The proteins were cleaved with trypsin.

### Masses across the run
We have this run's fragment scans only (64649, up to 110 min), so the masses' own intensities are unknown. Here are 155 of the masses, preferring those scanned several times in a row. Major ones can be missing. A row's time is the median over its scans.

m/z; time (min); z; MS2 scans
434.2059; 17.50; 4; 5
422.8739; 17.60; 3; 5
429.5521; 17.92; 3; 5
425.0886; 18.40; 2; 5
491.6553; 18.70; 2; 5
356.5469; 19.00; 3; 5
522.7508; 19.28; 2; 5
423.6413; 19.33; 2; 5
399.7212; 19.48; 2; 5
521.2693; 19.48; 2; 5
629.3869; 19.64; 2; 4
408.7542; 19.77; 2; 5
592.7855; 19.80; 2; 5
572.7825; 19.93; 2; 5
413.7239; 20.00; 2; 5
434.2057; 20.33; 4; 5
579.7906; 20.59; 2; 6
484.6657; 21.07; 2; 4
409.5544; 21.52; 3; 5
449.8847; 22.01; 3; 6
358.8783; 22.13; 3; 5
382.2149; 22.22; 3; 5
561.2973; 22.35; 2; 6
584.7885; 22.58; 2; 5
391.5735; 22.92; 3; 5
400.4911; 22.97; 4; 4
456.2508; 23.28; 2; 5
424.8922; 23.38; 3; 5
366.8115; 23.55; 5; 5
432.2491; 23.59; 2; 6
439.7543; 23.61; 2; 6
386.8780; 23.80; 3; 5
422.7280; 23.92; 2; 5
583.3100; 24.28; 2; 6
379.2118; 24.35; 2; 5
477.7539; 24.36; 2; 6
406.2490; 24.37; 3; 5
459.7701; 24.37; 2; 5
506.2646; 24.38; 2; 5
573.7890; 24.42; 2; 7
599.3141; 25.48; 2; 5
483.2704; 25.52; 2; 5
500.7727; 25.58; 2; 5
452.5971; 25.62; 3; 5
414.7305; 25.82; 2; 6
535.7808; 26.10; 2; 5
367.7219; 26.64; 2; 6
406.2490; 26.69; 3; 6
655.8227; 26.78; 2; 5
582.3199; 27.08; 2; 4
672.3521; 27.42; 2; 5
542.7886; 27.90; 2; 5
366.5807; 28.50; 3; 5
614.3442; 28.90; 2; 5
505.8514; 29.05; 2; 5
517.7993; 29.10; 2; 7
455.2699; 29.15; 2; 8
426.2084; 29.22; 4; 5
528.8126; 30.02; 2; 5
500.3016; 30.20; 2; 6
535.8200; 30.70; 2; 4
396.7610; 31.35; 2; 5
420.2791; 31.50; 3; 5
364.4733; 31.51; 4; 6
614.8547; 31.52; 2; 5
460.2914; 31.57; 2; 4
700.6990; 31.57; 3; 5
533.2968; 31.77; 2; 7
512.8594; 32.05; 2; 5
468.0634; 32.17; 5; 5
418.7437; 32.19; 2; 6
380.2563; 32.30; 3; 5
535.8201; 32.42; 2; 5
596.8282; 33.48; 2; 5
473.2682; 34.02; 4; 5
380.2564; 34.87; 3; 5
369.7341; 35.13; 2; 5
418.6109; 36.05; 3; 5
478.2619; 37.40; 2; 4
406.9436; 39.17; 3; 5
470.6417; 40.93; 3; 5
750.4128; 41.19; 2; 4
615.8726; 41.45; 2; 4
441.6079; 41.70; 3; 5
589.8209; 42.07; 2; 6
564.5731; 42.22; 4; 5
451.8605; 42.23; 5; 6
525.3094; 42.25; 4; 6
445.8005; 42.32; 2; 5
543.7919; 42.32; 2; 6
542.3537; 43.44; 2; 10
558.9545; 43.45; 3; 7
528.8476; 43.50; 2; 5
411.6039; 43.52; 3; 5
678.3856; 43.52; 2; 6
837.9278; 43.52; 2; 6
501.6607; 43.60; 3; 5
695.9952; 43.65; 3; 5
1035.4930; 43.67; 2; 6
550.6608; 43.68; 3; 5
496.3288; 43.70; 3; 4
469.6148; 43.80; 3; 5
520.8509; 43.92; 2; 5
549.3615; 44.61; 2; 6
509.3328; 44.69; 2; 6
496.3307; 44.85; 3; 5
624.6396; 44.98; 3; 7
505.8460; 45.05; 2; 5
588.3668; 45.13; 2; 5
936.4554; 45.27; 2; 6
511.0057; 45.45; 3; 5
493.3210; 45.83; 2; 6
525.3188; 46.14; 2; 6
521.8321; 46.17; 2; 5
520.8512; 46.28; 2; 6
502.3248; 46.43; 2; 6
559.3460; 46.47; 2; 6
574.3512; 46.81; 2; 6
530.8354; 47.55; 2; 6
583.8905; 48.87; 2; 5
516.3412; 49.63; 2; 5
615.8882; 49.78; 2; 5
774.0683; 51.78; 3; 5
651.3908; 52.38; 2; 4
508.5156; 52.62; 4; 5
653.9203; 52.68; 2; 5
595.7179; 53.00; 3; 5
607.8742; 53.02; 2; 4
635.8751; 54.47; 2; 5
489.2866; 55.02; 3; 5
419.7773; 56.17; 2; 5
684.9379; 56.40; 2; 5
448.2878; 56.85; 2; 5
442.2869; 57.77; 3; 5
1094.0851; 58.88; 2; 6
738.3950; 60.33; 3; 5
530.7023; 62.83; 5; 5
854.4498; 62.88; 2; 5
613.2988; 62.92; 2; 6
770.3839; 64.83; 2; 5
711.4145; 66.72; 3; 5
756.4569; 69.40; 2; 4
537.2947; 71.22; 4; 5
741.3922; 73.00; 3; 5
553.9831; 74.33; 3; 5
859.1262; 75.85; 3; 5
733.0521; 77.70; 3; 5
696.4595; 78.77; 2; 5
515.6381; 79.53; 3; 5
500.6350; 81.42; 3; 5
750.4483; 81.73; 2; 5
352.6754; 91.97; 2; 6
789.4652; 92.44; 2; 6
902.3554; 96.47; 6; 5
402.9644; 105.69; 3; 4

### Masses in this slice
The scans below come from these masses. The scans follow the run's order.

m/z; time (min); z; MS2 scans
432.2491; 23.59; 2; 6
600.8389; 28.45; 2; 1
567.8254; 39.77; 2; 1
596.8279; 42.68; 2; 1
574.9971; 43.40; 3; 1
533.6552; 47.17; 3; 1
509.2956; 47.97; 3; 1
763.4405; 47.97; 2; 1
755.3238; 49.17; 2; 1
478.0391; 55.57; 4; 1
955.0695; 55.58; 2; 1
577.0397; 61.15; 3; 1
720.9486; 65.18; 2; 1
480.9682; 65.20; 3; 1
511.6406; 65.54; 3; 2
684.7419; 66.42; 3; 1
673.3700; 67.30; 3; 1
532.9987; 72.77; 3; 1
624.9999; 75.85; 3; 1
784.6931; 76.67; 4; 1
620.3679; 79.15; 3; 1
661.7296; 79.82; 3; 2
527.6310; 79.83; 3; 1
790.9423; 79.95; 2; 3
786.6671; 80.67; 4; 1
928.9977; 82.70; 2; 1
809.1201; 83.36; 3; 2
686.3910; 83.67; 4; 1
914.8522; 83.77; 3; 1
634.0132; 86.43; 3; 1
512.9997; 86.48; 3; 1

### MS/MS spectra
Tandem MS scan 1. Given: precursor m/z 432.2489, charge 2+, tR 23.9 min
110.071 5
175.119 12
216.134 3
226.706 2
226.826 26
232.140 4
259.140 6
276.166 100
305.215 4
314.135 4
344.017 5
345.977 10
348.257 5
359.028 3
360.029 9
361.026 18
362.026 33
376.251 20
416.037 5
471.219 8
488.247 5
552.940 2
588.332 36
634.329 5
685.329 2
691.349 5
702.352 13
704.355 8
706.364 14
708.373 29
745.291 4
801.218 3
Labelled peaks: nothing assigned
Interpretation: no peptide assigned

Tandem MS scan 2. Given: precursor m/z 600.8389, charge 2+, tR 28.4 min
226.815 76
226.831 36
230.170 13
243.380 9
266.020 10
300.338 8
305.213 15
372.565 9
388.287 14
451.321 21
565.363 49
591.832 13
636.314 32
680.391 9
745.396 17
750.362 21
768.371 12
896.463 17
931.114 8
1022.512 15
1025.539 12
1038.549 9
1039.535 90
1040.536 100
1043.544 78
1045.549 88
Labelled peaks: nothing assigned
Interpretation: unknown

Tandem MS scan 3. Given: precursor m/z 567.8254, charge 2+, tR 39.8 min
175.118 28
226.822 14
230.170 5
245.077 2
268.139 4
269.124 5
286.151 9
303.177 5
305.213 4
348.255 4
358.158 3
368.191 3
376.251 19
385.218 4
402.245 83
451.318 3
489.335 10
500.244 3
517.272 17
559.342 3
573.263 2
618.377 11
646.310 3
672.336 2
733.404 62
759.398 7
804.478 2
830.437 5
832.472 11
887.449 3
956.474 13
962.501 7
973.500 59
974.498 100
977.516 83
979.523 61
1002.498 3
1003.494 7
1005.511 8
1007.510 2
Labelled peaks: 175.118 is y(1), 245.077 is ED internal, 286.151 is y(2)-NH3, 303.177 is y(2), 305.213 is whole tag, 348.255 is a(1), 358.158 is IED internal, 376.251 is b(1), 385.218 is y(3)-NH3, 402.245 is y(3), 489.335 is b(2), 500.244 is y(4)-NH3, 517.272 is y(4), 618.377 is b(3), 646.310 is y(5), 733.404 is b(4), 759.398 is y(6), 804.478 is a(5), 832.472 is b(5)
Interpretation: [TMTpro]-AIEDVQR
Certainty: 0.99

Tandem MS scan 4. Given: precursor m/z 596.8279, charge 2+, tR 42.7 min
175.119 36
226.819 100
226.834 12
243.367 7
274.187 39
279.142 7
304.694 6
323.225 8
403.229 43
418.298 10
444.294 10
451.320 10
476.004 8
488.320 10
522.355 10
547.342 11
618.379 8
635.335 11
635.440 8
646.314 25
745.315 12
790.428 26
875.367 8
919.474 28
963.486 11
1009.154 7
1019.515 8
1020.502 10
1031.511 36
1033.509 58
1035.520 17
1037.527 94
Labelled peaks: 175.119 is y(1), 274.187 is y(2), 279.142 is y(5)-H2O²⁺, 403.229 is y(3), 418.298 is b(1), 547.342 is b(2), 618.379 is b(3), 646.314 is y(6), 790.428 is b(5), 919.474 is b(6)
Interpretation: [TMTpro]-LEAGDEVR
Certainty: 0.99

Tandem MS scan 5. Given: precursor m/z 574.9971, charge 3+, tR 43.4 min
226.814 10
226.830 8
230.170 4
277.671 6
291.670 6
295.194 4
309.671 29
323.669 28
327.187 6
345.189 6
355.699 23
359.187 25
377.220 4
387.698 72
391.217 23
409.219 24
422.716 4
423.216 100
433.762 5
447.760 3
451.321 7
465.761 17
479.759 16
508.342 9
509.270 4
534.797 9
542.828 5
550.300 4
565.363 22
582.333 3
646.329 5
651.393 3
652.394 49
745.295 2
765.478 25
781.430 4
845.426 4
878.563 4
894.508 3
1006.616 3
Labelled peaks: 323.669 is b(3)²⁺, 359.187 is b(4)²⁺, 387.698 is b(5)²⁺, 423.216 is b(6)²⁺, 451.321 is y(1), 479.759 is b(7)²⁺, 508.342 is y(2), 509.270 is b(2), 565.363 is y(3), 582.333 is b(3)-CH4SO, 646.329 is b(3), 652.394 is y(4), 765.478 is y(5), 781.430 is b(6)-CH4SO, 845.426 is b(6), 878.563 is y(6), 894.508 is b(7)-CH4SO, 1006.616 is y(8)
Interpretation: [TMTpro]-M[Oxidation]GHAGAIISGGK[TMTpro]
Certainty: 0.99

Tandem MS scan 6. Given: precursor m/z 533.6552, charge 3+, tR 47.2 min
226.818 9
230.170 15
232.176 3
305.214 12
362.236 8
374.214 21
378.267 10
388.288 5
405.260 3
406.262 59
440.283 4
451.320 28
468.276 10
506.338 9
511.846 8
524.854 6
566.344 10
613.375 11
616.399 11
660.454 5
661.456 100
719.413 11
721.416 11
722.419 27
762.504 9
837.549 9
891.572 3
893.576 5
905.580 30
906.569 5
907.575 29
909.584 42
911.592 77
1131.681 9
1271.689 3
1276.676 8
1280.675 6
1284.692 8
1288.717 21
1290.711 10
Labelled peaks: 305.214 is whole tag, 374.214 is y(3), 440.283 is a(1), 468.276 is b(1), 566.344 is y(7)²⁺, 613.375 is b(5)²⁺, 1131.681 is y(7)
Interpretation: [TMTpro]-YPLK[TMTpro]DAQR
Certainty: 0.80
Other candidates: none of these [0.20]

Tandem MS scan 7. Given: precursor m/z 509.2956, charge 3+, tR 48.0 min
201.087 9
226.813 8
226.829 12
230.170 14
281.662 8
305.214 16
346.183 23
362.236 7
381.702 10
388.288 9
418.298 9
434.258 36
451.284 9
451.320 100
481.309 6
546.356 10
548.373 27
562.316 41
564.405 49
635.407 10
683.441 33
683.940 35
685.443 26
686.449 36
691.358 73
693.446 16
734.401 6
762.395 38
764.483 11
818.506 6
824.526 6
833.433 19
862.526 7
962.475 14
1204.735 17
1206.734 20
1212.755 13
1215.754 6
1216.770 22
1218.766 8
Labelled peaks: 201.087 is EA internal, 305.214 is whole tag, 434.258 is b(1), 451.320 is y(1), 562.316 is b(2), 564.405 is y(2), 691.358 is b(3), 693.446 is y(3), 734.401 is a(4), 762.395 is b(4), 764.483 is y(4), 833.433 is b(5), 962.475 is b(6)
Interpretation: [TMTpro]-EQEAAELK[TMTpro]
Certainty: 0.99

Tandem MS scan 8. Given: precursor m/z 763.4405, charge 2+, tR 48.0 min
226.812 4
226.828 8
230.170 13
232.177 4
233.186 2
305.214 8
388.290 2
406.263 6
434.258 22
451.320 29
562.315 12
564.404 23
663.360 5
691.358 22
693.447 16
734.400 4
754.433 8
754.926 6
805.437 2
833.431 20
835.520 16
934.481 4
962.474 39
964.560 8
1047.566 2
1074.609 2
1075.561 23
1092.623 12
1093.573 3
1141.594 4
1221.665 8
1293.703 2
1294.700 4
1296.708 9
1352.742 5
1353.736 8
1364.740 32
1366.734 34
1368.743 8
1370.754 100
The same neutral mass as scan 7, at another charge and at about the same time. Recurring here: scan 7's b(1), b(2), b(3), b(5), b(6), y(1), y(2) and y(3).
Labelled peaks: 305.214 is whole tag, 406.263 is a(1), 434.258 is b(1), 451.320 is y(1), 562.315 is b(2), 564.404 is y(2), 663.360 is a(3), 691.358 is b(3), 693.447 is y(3), 754.433 is precursor-H2O²⁺, 754.926 is precursor-NH3²⁺, 805.437 is a(5), 833.431 is b(5), 835.520 is y(5), 934.481 is a(6), 962.474 is b(6), 964.560 is y(6), 1047.566 is a(7), 1074.609 is y(7)-H2O, 1075.561 is b(7), 1092.623 is y(7)
Interpretation: [TMTpro]-EQEAAELK[TMTpro]
Certainty: 0.99

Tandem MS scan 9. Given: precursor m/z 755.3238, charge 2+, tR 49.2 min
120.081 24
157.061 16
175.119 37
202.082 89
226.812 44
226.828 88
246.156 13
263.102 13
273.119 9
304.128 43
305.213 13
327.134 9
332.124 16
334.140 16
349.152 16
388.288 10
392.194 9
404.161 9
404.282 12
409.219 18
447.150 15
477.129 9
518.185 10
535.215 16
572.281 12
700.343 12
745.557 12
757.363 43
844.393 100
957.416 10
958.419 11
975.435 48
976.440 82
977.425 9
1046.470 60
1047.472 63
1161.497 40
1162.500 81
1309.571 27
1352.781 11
Labelled peaks: 120.081 is imm. F, 175.119 is y(1), 202.082 is b(2), 246.156 is y(2), 263.102 is FD internal, 273.119 is SGQ internal, 327.134 is YY internal, 332.124 is b(3)-NH3, 334.140 is FDA internal, 349.152 is b(3), 392.194 is y(3)-NH3, 404.161 is MSGQ internal, 409.219 is y(3), 447.150 is b(4)-NH3, 518.185 is b(5)-NH3, 535.215 is b(5), 572.281 is y(4), 700.343 is y(5), 757.363 is y(6), 844.393 is y(7), 957.416 is y(8)-H2O, 958.419 is y(8)-H2O isotope, 975.435 is y(8), 1046.470 is y(9), 1047.472 is y(9) isotope, 1161.497 is y(10)
Interpretation: SNFDAMSGQYYAR
Certainty: 0.99

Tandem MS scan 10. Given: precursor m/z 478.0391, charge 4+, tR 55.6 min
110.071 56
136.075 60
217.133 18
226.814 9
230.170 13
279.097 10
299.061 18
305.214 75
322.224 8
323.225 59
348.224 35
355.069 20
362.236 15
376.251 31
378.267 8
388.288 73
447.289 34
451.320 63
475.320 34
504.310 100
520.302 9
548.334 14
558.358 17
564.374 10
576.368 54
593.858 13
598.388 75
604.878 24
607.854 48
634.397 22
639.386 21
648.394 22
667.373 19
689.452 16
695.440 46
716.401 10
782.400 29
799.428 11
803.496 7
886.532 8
Labelled peaks: 136.075 is imm. Y, 279.097 is YD internal, 305.214 is whole tag, 348.224 is y(3)²⁺, 376.251 is b(1), 447.289 is b(2), 451.320 is y(1), 504.310 is b(3), 548.334 is DK[TMTpro] internal, 564.374 is y(4)²⁺, 598.388 is y(2), 607.854 is b(6)²⁺, 667.373 is b(4), 695.440 is y(3), 782.400 is b(5)
Interpretation: [TMTpro]-AAGYDK[TMTpro]PFK[TMTpro]
Certainty: 0.99

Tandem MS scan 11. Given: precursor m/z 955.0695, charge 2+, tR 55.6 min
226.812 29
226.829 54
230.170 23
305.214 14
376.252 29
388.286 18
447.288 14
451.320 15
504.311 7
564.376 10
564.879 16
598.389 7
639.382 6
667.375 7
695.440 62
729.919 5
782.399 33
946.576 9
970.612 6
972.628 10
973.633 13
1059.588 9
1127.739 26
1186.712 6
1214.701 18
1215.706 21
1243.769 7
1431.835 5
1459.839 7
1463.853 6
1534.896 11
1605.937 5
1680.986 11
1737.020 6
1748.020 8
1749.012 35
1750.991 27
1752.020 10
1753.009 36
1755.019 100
Same neutral mass as scan 10, in a different charge state and at about the same time. Shared peaks include that scan's b(2), b(3), b(4), b(5), y(1), y(2), y(3) and y(4)²⁺.
Labelled peaks: 305.214 is whole tag, 376.252 is b(1), 447.288 is b(2), 451.320 is y(1), 504.311 is b(3), 564.376 is y(4)²⁺, 598.389 is y(2), 639.382 is a(4), 667.375 is b(4), 695.440 is y(3), 729.919 is b(8)²⁺, 782.399 is b(5), 1127.739 is y(4), 1186.712 is a(6), 1214.701 is b(6), 1215.706 is b(6) isotope
Interpretation: [TMTpro]-AAGYDK[TMTpro]PFK[TMTpro]
Certainty: 0.99

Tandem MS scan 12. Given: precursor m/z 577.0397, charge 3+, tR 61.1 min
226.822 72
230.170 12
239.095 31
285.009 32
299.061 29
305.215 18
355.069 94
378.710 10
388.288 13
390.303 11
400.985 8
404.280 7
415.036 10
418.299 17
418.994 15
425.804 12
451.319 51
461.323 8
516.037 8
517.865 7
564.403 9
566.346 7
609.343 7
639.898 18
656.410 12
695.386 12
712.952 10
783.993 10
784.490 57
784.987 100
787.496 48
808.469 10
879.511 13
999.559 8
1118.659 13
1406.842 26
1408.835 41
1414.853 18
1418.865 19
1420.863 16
Labelled peaks: 305.215 is whole tag, 390.303 is a(1), 418.299 is b(1), 425.804 is b(2)²⁺, 451.319 is y(1), 461.323 is b(3)²⁺, 517.865 is b(4)²⁺, 566.346 is y(2), 639.898 is b(6)²⁺, 656.410 is y(6)²⁺, 695.386 is y(3), 808.469 is y(4), 879.511 is y(5)
Interpretation: [TMTpro]-LK[TMTpro]ALEDK[TMTpro]
Certainty: 0.99

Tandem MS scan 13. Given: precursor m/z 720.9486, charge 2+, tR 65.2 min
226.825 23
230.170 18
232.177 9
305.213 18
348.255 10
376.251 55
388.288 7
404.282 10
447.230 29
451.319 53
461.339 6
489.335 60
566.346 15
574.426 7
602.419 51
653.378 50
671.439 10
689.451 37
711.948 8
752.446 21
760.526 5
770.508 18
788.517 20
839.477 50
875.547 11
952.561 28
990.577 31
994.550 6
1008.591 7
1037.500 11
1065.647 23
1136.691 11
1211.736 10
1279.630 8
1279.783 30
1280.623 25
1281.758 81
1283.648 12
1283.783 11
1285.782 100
Labelled peaks: 305.213 is whole tag, 348.255 is a(1), 376.251 is b(1), 451.319 is y(1), 461.339 is a(2), 489.335 is b(2), 566.346 is y(2), 574.426 is a(3), 602.419 is b(3), 653.378 is y(3), 671.439 is b(4)-H2O, 689.451 is b(4), 711.948 is precursor-H2O²⁺, 752.446 is y(4), 760.526 is a(5), 770.508 is b(5)-H2O, 788.517 is b(5), 839.477 is y(5), 875.547 is b(6), 952.561 is y(6), 990.577 is b(7), 1065.647 is y(7)
Interpretation: [TMTpro]-ALLSVSDK[TMTpro]
Certainty: 0.99

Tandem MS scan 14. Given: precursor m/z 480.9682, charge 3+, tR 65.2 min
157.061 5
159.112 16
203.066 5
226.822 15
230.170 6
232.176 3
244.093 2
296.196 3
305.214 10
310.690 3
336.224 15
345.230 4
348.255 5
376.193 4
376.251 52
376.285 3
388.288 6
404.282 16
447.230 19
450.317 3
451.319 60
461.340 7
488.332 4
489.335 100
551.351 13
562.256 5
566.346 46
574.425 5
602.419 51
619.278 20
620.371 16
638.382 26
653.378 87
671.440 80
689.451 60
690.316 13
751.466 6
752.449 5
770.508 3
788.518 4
Same neutral mass as scan 13, in a different charge state and at about the same time. The peaks in common include that scan's b(2), b(3), b(4), b(5), y(1), y(2), y(3) and y(4).
Labelled peaks: 203.066 is SD internal, 305.214 is whole tag, 348.255 is a(1), 376.251 is b(1), 451.319 is y(1), 461.340 is a(2), 489.335 is b(2), 566.346 is y(2), 574.425 is a(3), 602.419 is b(3), 653.378 is y(3), 671.440 is b(4)-H2O, 689.451 is b(4), 752.449 is y(4), 770.508 is b(5)-H2O, 788.518 is b(5)
Interpretation: [TMTpro]-ALLSVSDK[TMTpro]
Certainty: 0.99

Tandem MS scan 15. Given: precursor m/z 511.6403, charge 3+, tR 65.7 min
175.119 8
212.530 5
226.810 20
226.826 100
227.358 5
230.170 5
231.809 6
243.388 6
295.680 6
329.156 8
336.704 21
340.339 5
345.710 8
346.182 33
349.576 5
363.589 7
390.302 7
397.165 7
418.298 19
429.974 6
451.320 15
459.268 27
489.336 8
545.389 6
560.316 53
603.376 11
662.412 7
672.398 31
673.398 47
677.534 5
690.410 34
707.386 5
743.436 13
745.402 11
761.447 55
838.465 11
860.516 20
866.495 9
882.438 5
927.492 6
Labelled peaks: 175.119 is y(1), 329.156 is y(4)-NH3, 346.182 is y(4), 390.302 is a(1), 418.298 is b(1), 459.268 is y(5), 489.336 is b(2), 560.316 is y(6), 603.376 is b(4), 662.412 is a(5), 672.398 is b(5)-H2O, 673.398 is y(7), 690.410 is b(5), 743.436 is b(6)-H2O, 761.447 is b(6), 860.516 is b(7)
Interpretation: [TMTpro]-IAGGSAVITLGGGR
Certainty: 0.99

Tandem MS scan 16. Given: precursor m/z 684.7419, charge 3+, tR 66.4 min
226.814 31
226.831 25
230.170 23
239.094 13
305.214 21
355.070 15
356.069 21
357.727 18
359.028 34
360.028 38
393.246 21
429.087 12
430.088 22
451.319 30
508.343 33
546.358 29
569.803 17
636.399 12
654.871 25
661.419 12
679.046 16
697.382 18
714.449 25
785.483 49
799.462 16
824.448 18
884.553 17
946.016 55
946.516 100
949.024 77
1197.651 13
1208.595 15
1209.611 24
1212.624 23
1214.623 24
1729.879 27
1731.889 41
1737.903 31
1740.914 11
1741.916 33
Labelled peaks: 305.214 is whole tag, 451.319 is y(1), 508.343 is y(2), 546.358 is b(3), 636.399 is y(3), 714.449 is b(5), 785.483 is b(6), 799.462 is y(4), 884.553 is b(7)
Interpretation: [TMTpro]-IGAPAAVQIQYQGK[TMTpro]
Certainty: 0.99

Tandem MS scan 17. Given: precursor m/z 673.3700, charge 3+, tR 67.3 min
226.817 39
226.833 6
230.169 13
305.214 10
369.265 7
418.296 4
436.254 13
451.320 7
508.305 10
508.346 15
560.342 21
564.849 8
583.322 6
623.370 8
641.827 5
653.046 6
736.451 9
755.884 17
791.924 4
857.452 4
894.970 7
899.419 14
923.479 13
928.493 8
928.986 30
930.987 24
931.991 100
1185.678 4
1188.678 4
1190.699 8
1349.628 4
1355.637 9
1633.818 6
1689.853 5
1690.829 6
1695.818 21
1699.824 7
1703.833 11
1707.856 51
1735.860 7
Labelled peaks: 305.214 is whole tag, 436.254 is b(1), 451.320 is y(1), 508.346 is y(2), 560.342 is y(7)²⁺, 583.322 is b(2), 623.370 is y(3), 641.827 is b(8)²⁺, 736.451 is y(4), 755.884 is b(10)²⁺, 791.924 is y(11)²⁺, 899.419 is b(5)
Interpretation: [TMTpro]-MFNSDNLRLDGK[TMTpro]
Certainty: 0.99

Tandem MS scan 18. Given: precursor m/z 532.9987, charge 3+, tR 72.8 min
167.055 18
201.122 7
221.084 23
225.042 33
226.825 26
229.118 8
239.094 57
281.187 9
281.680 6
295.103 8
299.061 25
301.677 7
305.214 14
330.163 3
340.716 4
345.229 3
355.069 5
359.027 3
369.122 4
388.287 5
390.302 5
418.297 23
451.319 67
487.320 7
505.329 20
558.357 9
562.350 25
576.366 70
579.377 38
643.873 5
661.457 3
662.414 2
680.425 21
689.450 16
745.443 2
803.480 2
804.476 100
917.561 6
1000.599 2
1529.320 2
Labelled peaks: 201.122 is LD-CO internal, 229.118 is LD internal, 281.680 is y(2)-NH3²⁺, 305.214 is whole tag, 330.163 is DLT internal, 340.716 is y(3)²⁺, 390.302 is a(1), 418.297 is b(1), 451.319 is y(1), 487.320 is b(2)-H2O, 505.329 is b(2), 558.357 is b(3)-H2O, 562.350 is y(2)-NH3, 576.366 is b(3), 579.377 is y(2), 661.457 is a(4), 662.414 is y(3)-H2O, 680.425 is y(3), 689.450 is b(4), 804.476 is b(5), 917.561 is b(6), 1000.599 is b(7)-H2O
Interpretation: [TMTpro]-ISALDLTQK[TMTpro]
Certainty: 0.99

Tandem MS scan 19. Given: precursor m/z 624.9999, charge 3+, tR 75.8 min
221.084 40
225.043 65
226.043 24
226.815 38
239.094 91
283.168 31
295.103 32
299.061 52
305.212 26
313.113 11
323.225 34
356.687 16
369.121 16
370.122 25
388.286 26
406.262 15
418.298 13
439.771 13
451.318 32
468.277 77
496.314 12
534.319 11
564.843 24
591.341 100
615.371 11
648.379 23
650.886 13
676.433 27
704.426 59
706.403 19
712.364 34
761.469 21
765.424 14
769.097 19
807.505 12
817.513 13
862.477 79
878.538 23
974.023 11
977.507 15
Labelled peaks: 305.212 is whole tag, 468.277 is b(1), 712.364 is b(3), 765.424 is y(6), 862.477 is y(7), 977.507 is y(8)
Interpretation: [TMTpro]-YPM[Oxidation]LADPTFQLTR
Certainty: 0.90

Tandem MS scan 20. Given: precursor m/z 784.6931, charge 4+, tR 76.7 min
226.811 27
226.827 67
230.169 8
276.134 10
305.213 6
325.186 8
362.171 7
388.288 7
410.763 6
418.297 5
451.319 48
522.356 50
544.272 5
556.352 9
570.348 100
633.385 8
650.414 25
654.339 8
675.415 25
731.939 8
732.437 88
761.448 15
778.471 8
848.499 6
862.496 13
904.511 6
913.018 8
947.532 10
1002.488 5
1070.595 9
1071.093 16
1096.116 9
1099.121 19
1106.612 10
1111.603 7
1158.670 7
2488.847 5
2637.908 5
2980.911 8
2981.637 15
Labelled peaks: 276.134 is FQ internal, 305.213 is whole tag, 325.186 is PLN internal, 362.171 is PYT internal, 451.319 is y(1), 522.356 is y(2), 570.348 is b(5)²⁺, 633.385 is y(3)-NH3, 650.414 is y(3), 675.415 is b(7)²⁺, 732.437 is b(8)²⁺, 761.448 is y(4)-NH3, 778.471 is y(4), 862.496 is b(10)²⁺, 904.511 is b(11)-NH3²⁺, 913.018 is b(11)²⁺, 947.532 is b(12)-H2O²⁺, 1070.595 is b(14)²⁺, 1071.093 is b(14)²⁺ isotope, 1111.603 is y(7)
Interpretation: [TMTpro]-SDTVK[TMTpro]PLNPYTSIDAFQQAK[TMTpro]
Certainty: 0.99

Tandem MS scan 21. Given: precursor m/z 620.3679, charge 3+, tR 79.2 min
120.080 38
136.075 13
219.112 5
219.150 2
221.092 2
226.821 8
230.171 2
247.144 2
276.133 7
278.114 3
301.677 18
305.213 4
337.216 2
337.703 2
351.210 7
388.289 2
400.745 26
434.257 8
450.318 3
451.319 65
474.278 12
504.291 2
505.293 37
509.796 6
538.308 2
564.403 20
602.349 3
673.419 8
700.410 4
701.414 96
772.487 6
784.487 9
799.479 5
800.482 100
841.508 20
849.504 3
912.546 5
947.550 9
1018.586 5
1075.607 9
Labelled peaks: 120.080 is imm. F, 136.075 is imm. Y, 219.112 is FA internal, 219.150 is VF-CO internal, 221.092 is GY internal, 247.144 is VF internal, 276.133 is FAG internal, 278.114 is GYG internal, 305.213 is whole tag, 434.257 is b(1), 451.319 is y(1), 505.293 is b(2), 564.403 is y(2), 602.349 is b(3), 673.419 is a(4), 701.414 is b(4), 772.487 is a(5), 784.487 is y(4), 800.482 is b(5), 841.508 is y(5), 912.546 is y(6), 947.550 is b(6), 1018.586 is b(7), 1075.607 is b(8)
Interpretation: [TMTpro]-EAPVVFAGYGIK[TMTpro]
Certainty: 0.99

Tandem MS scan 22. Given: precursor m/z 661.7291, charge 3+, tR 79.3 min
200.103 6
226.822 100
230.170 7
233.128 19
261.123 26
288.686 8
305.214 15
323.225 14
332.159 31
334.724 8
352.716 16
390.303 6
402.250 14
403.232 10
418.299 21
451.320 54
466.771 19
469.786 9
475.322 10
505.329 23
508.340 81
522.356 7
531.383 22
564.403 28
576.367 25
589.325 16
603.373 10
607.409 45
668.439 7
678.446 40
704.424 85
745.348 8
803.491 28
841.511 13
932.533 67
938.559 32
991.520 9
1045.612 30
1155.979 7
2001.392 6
Labelled peaks: 200.103 is AQ internal, 233.128 is PY-CO internal, 261.123 is PY internal, 305.214 is whole tag, 332.159 is PYA internal, 451.320 is y(1), 469.786 is y(6)²⁺, 505.329 is b(2), 508.340 is y(2), 576.367 is b(3), 607.409 is y(3), 678.446 is y(4), 704.424 is b(4), 803.491 is b(5), 841.511 is y(5), 932.533 is b(6), 938.559 is y(6), 1045.612 is b(7)
Interpretation: [TMTpro]-SLAQVELPYAVGK[TMTpro]
Certainty: 0.99

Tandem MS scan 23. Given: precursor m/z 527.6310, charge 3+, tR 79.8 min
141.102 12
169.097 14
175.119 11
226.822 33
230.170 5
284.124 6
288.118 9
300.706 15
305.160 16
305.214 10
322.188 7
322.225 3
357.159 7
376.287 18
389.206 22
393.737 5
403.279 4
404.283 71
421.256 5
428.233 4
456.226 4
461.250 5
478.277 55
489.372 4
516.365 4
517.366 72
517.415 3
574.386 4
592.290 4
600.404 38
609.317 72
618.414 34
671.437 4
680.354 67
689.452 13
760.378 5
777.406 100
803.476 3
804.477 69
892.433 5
Labelled peaks: 141.102 is PA-CO internal, 169.097 is PA internal, 175.119 is y(1), 284.124 is ADP internal, 288.118 is TAD internal, 305.160 is y(5)²⁺, 305.214 is whole tag, 322.188 is y(2), 357.159 is PAMG internal, 376.287 is a(1), 389.206 is y(7)²⁺, 404.283 is b(1), 421.256 is y(3), 456.226 is PAMGV internal, 461.250 is y(4)-NH3, 478.277 is y(4), 489.372 is a(2), 517.366 is b(2), 592.290 is y(5)-NH3, 600.404 is b(3)-H2O, 609.317 is y(5), 618.414 is b(3), 671.437 is b(4)-H2O, 680.354 is y(6), 689.452 is b(4), 760.378 is y(7)-NH3, 777.406 is y(7), 804.477 is b(5), 892.433 is y(8)
Interpretation: [TMTpro]-VLTADPAMGVFR
Certainty: 0.99

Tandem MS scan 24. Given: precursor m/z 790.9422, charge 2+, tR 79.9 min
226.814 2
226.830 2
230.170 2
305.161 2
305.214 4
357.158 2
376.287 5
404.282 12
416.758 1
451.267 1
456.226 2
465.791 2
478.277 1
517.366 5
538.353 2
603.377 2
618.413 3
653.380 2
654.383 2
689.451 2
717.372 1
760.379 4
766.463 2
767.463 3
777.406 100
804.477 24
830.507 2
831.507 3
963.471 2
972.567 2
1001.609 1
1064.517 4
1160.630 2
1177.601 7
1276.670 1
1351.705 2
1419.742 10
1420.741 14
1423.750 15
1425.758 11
Same neutral mass as scan 23, at another charge and at about the same time. Shared peaks include scan 23's b(1), b(2), b(3), b(4), b(5), y(4) and y(7).
Labelled peaks: 305.161 is y(2)-NH3, 305.214 is whole tag, 357.158 is PAMG internal, 376.287 is a(1), 404.282 is b(1), 456.226 is PAMGV internal, 478.277 is y(4), 517.366 is b(2), 618.413 is b(3), 689.451 is b(4), 760.379 is y(7)-NH3, 777.406 is y(7), 804.477 is b(5), 963.471 is y(9), 972.567 is b(7), 1064.517 is y(10), 1160.630 is b(9), 1177.601 is y(11)
Interpretation: [TMTpro]-VLTADPAMGVFR
Certainty: 0.99

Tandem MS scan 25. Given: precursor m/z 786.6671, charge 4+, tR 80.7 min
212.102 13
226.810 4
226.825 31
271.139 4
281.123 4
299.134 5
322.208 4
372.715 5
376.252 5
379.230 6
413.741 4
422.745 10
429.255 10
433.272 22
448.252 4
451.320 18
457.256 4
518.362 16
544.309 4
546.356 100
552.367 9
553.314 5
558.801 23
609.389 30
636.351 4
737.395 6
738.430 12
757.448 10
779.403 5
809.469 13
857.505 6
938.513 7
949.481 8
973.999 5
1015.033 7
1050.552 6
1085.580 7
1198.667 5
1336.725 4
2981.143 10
Labelled peaks: 212.102 is PN internal, 281.123 is PNS-H2O internal, 299.134 is PNS internal, 376.252 is b(1), 433.272 is b(2), 451.320 is y(1), 518.362 is a(3), 546.356 is b(3), 552.367 is y(2), 609.389 is y(3), 738.430 is y(4), 757.448 is b(5), 809.469 is y(5), 938.513 is y(6), 949.481 is y(13)-NH3²⁺, 1085.580 is y(7), 1198.667 is y(8)
Interpretation: [TMTpro]-AGLPNSSNALQQWHHLFEAEGTK[TMTpro]
Certainty: 0.99

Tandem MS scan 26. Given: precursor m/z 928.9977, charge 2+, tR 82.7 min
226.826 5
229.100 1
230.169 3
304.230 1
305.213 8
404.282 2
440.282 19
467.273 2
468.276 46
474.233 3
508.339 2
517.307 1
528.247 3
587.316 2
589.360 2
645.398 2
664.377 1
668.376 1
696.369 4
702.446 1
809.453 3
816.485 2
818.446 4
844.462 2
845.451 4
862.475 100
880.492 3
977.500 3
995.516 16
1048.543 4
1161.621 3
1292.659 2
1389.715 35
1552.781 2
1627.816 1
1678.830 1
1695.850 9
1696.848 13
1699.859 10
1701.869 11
Against scan 19, this peptide measures about 16.00 Da lighter. Recurring here: scan 19's b(1), y(7) and y(8). Shifted by that mass: scan 19's b(3) to 696.369.
Labelled peaks: 229.100 is PM internal, 305.213 is whole tag, 440.282 is a(1), 468.276 is b(1), 474.233 is PTFQ internal, 517.307 is y(4), 528.247 is PMLAD internal, 587.316 is PTFQL internal, 664.377 is y(5), 668.376 is a(3), 696.369 is b(3), 809.453 is b(4), 844.462 is y(7)-H2O, 845.451 is y(7)-NH3, 862.475 is y(7), 880.492 is b(5), 977.500 is y(8), 995.516 is b(6), 1048.543 is y(9), 1161.621 is y(10), 1292.659 is y(11), 1389.715 is y(12)
Interpretation: [TMTpro]-YPMLADPTFQLTR
Certainty: 0.99

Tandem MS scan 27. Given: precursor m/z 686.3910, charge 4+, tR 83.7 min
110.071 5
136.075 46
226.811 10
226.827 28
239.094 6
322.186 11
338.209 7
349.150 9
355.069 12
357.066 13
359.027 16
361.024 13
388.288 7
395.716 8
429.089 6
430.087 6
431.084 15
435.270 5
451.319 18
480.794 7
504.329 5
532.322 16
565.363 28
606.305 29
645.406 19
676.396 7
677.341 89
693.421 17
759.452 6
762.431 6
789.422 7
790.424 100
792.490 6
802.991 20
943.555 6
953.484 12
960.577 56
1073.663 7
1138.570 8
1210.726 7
Labelled peaks: 110.071 is imm. H, 136.075 is imm. Y, 322.186 is LAH internal, 349.150 is YAN internal, 435.270 is LLAH internal, 451.319 is y(1), 480.794 is y(6)²⁺, 532.322 is PLLAH internal, 565.363 is y(2), 606.305 is b(3), 645.406 is PLLAHL internal, 676.396 is y(3)-NH3, 677.341 is b(4), 693.421 is y(3), 762.431 is a(5), 790.424 is b(5), 792.490 is y(4), 802.991 is y(12)²⁺, 943.555 is y(6)-NH3, 953.484 is b(6), 960.577 is y(6), 1073.663 is y(7), 1138.570 is b(8), 1210.726 is y(8)
Interpretation: [TMTpro]-DADAIYANPLLAHLPAVQNK[TMTpro]
Certainty: 0.99

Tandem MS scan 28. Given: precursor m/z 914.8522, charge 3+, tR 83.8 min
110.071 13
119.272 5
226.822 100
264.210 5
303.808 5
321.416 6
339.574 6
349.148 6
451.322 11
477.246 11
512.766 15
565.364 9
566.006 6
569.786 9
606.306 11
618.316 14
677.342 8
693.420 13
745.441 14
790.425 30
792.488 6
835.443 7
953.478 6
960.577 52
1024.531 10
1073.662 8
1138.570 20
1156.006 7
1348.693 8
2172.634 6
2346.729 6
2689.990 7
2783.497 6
The same neutral mass as scan 27, at another charge and at about the same time. Recurring here: scan 27's b(6), b(8), y(1), y(2), y(3), y(4), y(6) and y(7).
Labelled peaks: 110.071 is imm. H, 349.148 is YAN internal, 451.322 is y(1), 565.364 is y(2), 606.306 is b(3), 677.342 is b(4), 693.420 is y(3), 790.425 is b(5), 792.488 is y(4), 835.443 is b(13)²⁺, 953.478 is b(6), 960.577 is y(6), 1024.531 is b(7), 1073.662 is y(7), 1138.570 is b(8), 1348.693 is b(10)
Interpretation: [TMTpro]-DADAIYANPLLAHLPAVQNK[TMTpro]
Certainty: 0.99

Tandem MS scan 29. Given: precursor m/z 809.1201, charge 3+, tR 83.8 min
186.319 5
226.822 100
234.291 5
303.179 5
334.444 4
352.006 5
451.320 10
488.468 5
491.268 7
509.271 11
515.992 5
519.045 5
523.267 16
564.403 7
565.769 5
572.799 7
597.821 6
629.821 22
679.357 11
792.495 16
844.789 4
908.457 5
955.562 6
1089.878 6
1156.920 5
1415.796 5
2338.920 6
Labelled peaks: 451.320 is y(1), 523.267 is b(6)²⁺, 564.403 is y(2), 572.799 is b(7)²⁺, 629.821 is b(8)²⁺, 679.357 is b(9)²⁺, 792.495 is y(4), 908.457 is b(5), 955.562 is y(5)
Interpretation: [TMTpro]-DVLM[Oxidation]EHVNVLYPMLK[TMTpro]
Certainty: 0.99

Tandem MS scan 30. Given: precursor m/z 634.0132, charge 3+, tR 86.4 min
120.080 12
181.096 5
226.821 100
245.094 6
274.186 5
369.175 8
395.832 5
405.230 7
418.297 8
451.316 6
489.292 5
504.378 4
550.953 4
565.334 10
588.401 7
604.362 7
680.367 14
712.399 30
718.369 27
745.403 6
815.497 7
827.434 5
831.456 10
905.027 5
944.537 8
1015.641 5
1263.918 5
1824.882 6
Labelled peaks: 120.080 is imm. F, 274.186 is y(2), 418.297 is b(1), 565.334 is b(2), 712.399 is b(3), 718.369 is y(6), 831.456 is y(7), 944.537 is y(8)
Interpretation: [TMTpro]-IM[Oxidation]FPM[Oxidation]IISVEEVR
Certainty: 0.99

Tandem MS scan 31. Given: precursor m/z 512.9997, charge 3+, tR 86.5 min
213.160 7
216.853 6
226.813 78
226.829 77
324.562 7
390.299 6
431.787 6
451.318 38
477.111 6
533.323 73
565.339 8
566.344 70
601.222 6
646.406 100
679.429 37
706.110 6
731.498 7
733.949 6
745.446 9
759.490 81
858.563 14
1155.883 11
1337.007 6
Labelled peaks: 213.160 is LV internal, 390.299 is a(1), 451.318 is y(1), 533.323 is b(2), 566.344 is y(2), 646.406 is b(3), 679.429 is y(3), 731.498 is a(4), 759.490 is b(4), 858.563 is b(5)
Interpretation: [TMTpro]-IDILVLDK[TMTpro]
Certainty: 0.99

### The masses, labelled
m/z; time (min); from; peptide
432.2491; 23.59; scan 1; not assigned
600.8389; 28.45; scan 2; not assigned
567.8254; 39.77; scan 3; [TMTpro]-AIEDVQR
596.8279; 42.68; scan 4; [TMTpro]-LEAGDEVR
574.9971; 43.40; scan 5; [TMTpro]-M[Oxidation]GHAGAIISGGK[TMTpro]
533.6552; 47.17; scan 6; [TMTpro]-YPLK[TMTpro]DAQR (uncertain)
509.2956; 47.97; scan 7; [TMTpro]-EQEAAELK[TMTpro]
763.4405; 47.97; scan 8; [TMTpro]-EQEAAELK[TMTpro]
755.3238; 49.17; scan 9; SNFDAMSGQYYAR
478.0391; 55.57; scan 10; [TMTpro]-AAGYDK[TMTpro]PFK[TMTpro]
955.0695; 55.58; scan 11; [TMTpro]-AAGYDK[TMTpro]PFK[TMTpro]
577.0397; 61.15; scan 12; [TMTpro]-LK[TMTpro]ALEDK[TMTpro]
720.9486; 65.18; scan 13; [TMTpro]-ALLSVSDK[TMTpro]
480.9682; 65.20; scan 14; [TMTpro]-ALLSVSDK[TMTpro]
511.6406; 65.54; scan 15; [TMTpro]-IAGGSAVITLGGGR
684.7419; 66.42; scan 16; [TMTpro]-IGAPAAVQIQYQGK[TMTpro]
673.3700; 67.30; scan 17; [TMTpro]-MFNSDNLRLDGK[TMTpro]
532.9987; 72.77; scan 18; [TMTpro]-ISALDLTQK[TMTpro]
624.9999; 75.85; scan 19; [TMTpro]-YPM[Oxidation]LADPTFQLTR
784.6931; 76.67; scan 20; [TMTpro]-SDTVK[TMTpro]PLNPYTSIDAFQQAK[TMTpro]
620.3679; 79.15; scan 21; [TMTpro]-EAPVVFAGYGIK[TMTpro]
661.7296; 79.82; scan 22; [TMTpro]-SLAQVELPYAVGK[TMTpro]
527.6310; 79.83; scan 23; [TMTpro]-VLTADPAMGVFR
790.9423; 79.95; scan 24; [TMTpro]-VLTADPAMGVFR
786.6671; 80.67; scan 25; [TMTpro]-AGLPNSSNALQQWHHLFEAEGTK[TMTpro]
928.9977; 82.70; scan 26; [TMTpro]-YPMLADPTFQLTR
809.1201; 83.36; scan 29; [TMTpro]-DVLM[Oxidation]EHVNVLYPMLK[TMTpro]
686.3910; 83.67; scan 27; [TMTpro]-DADAIYANPLLAHLPAVQNK[TMTpro]
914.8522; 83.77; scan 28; [TMTpro]-DADAIYANPLLAHLPAVQNK[TMTpro]
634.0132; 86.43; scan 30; [TMTpro]-IM[Oxidation]FPM[Oxidation]IISVEEVR
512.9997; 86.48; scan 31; [TMTpro]-IDILVLDK[TMTpro]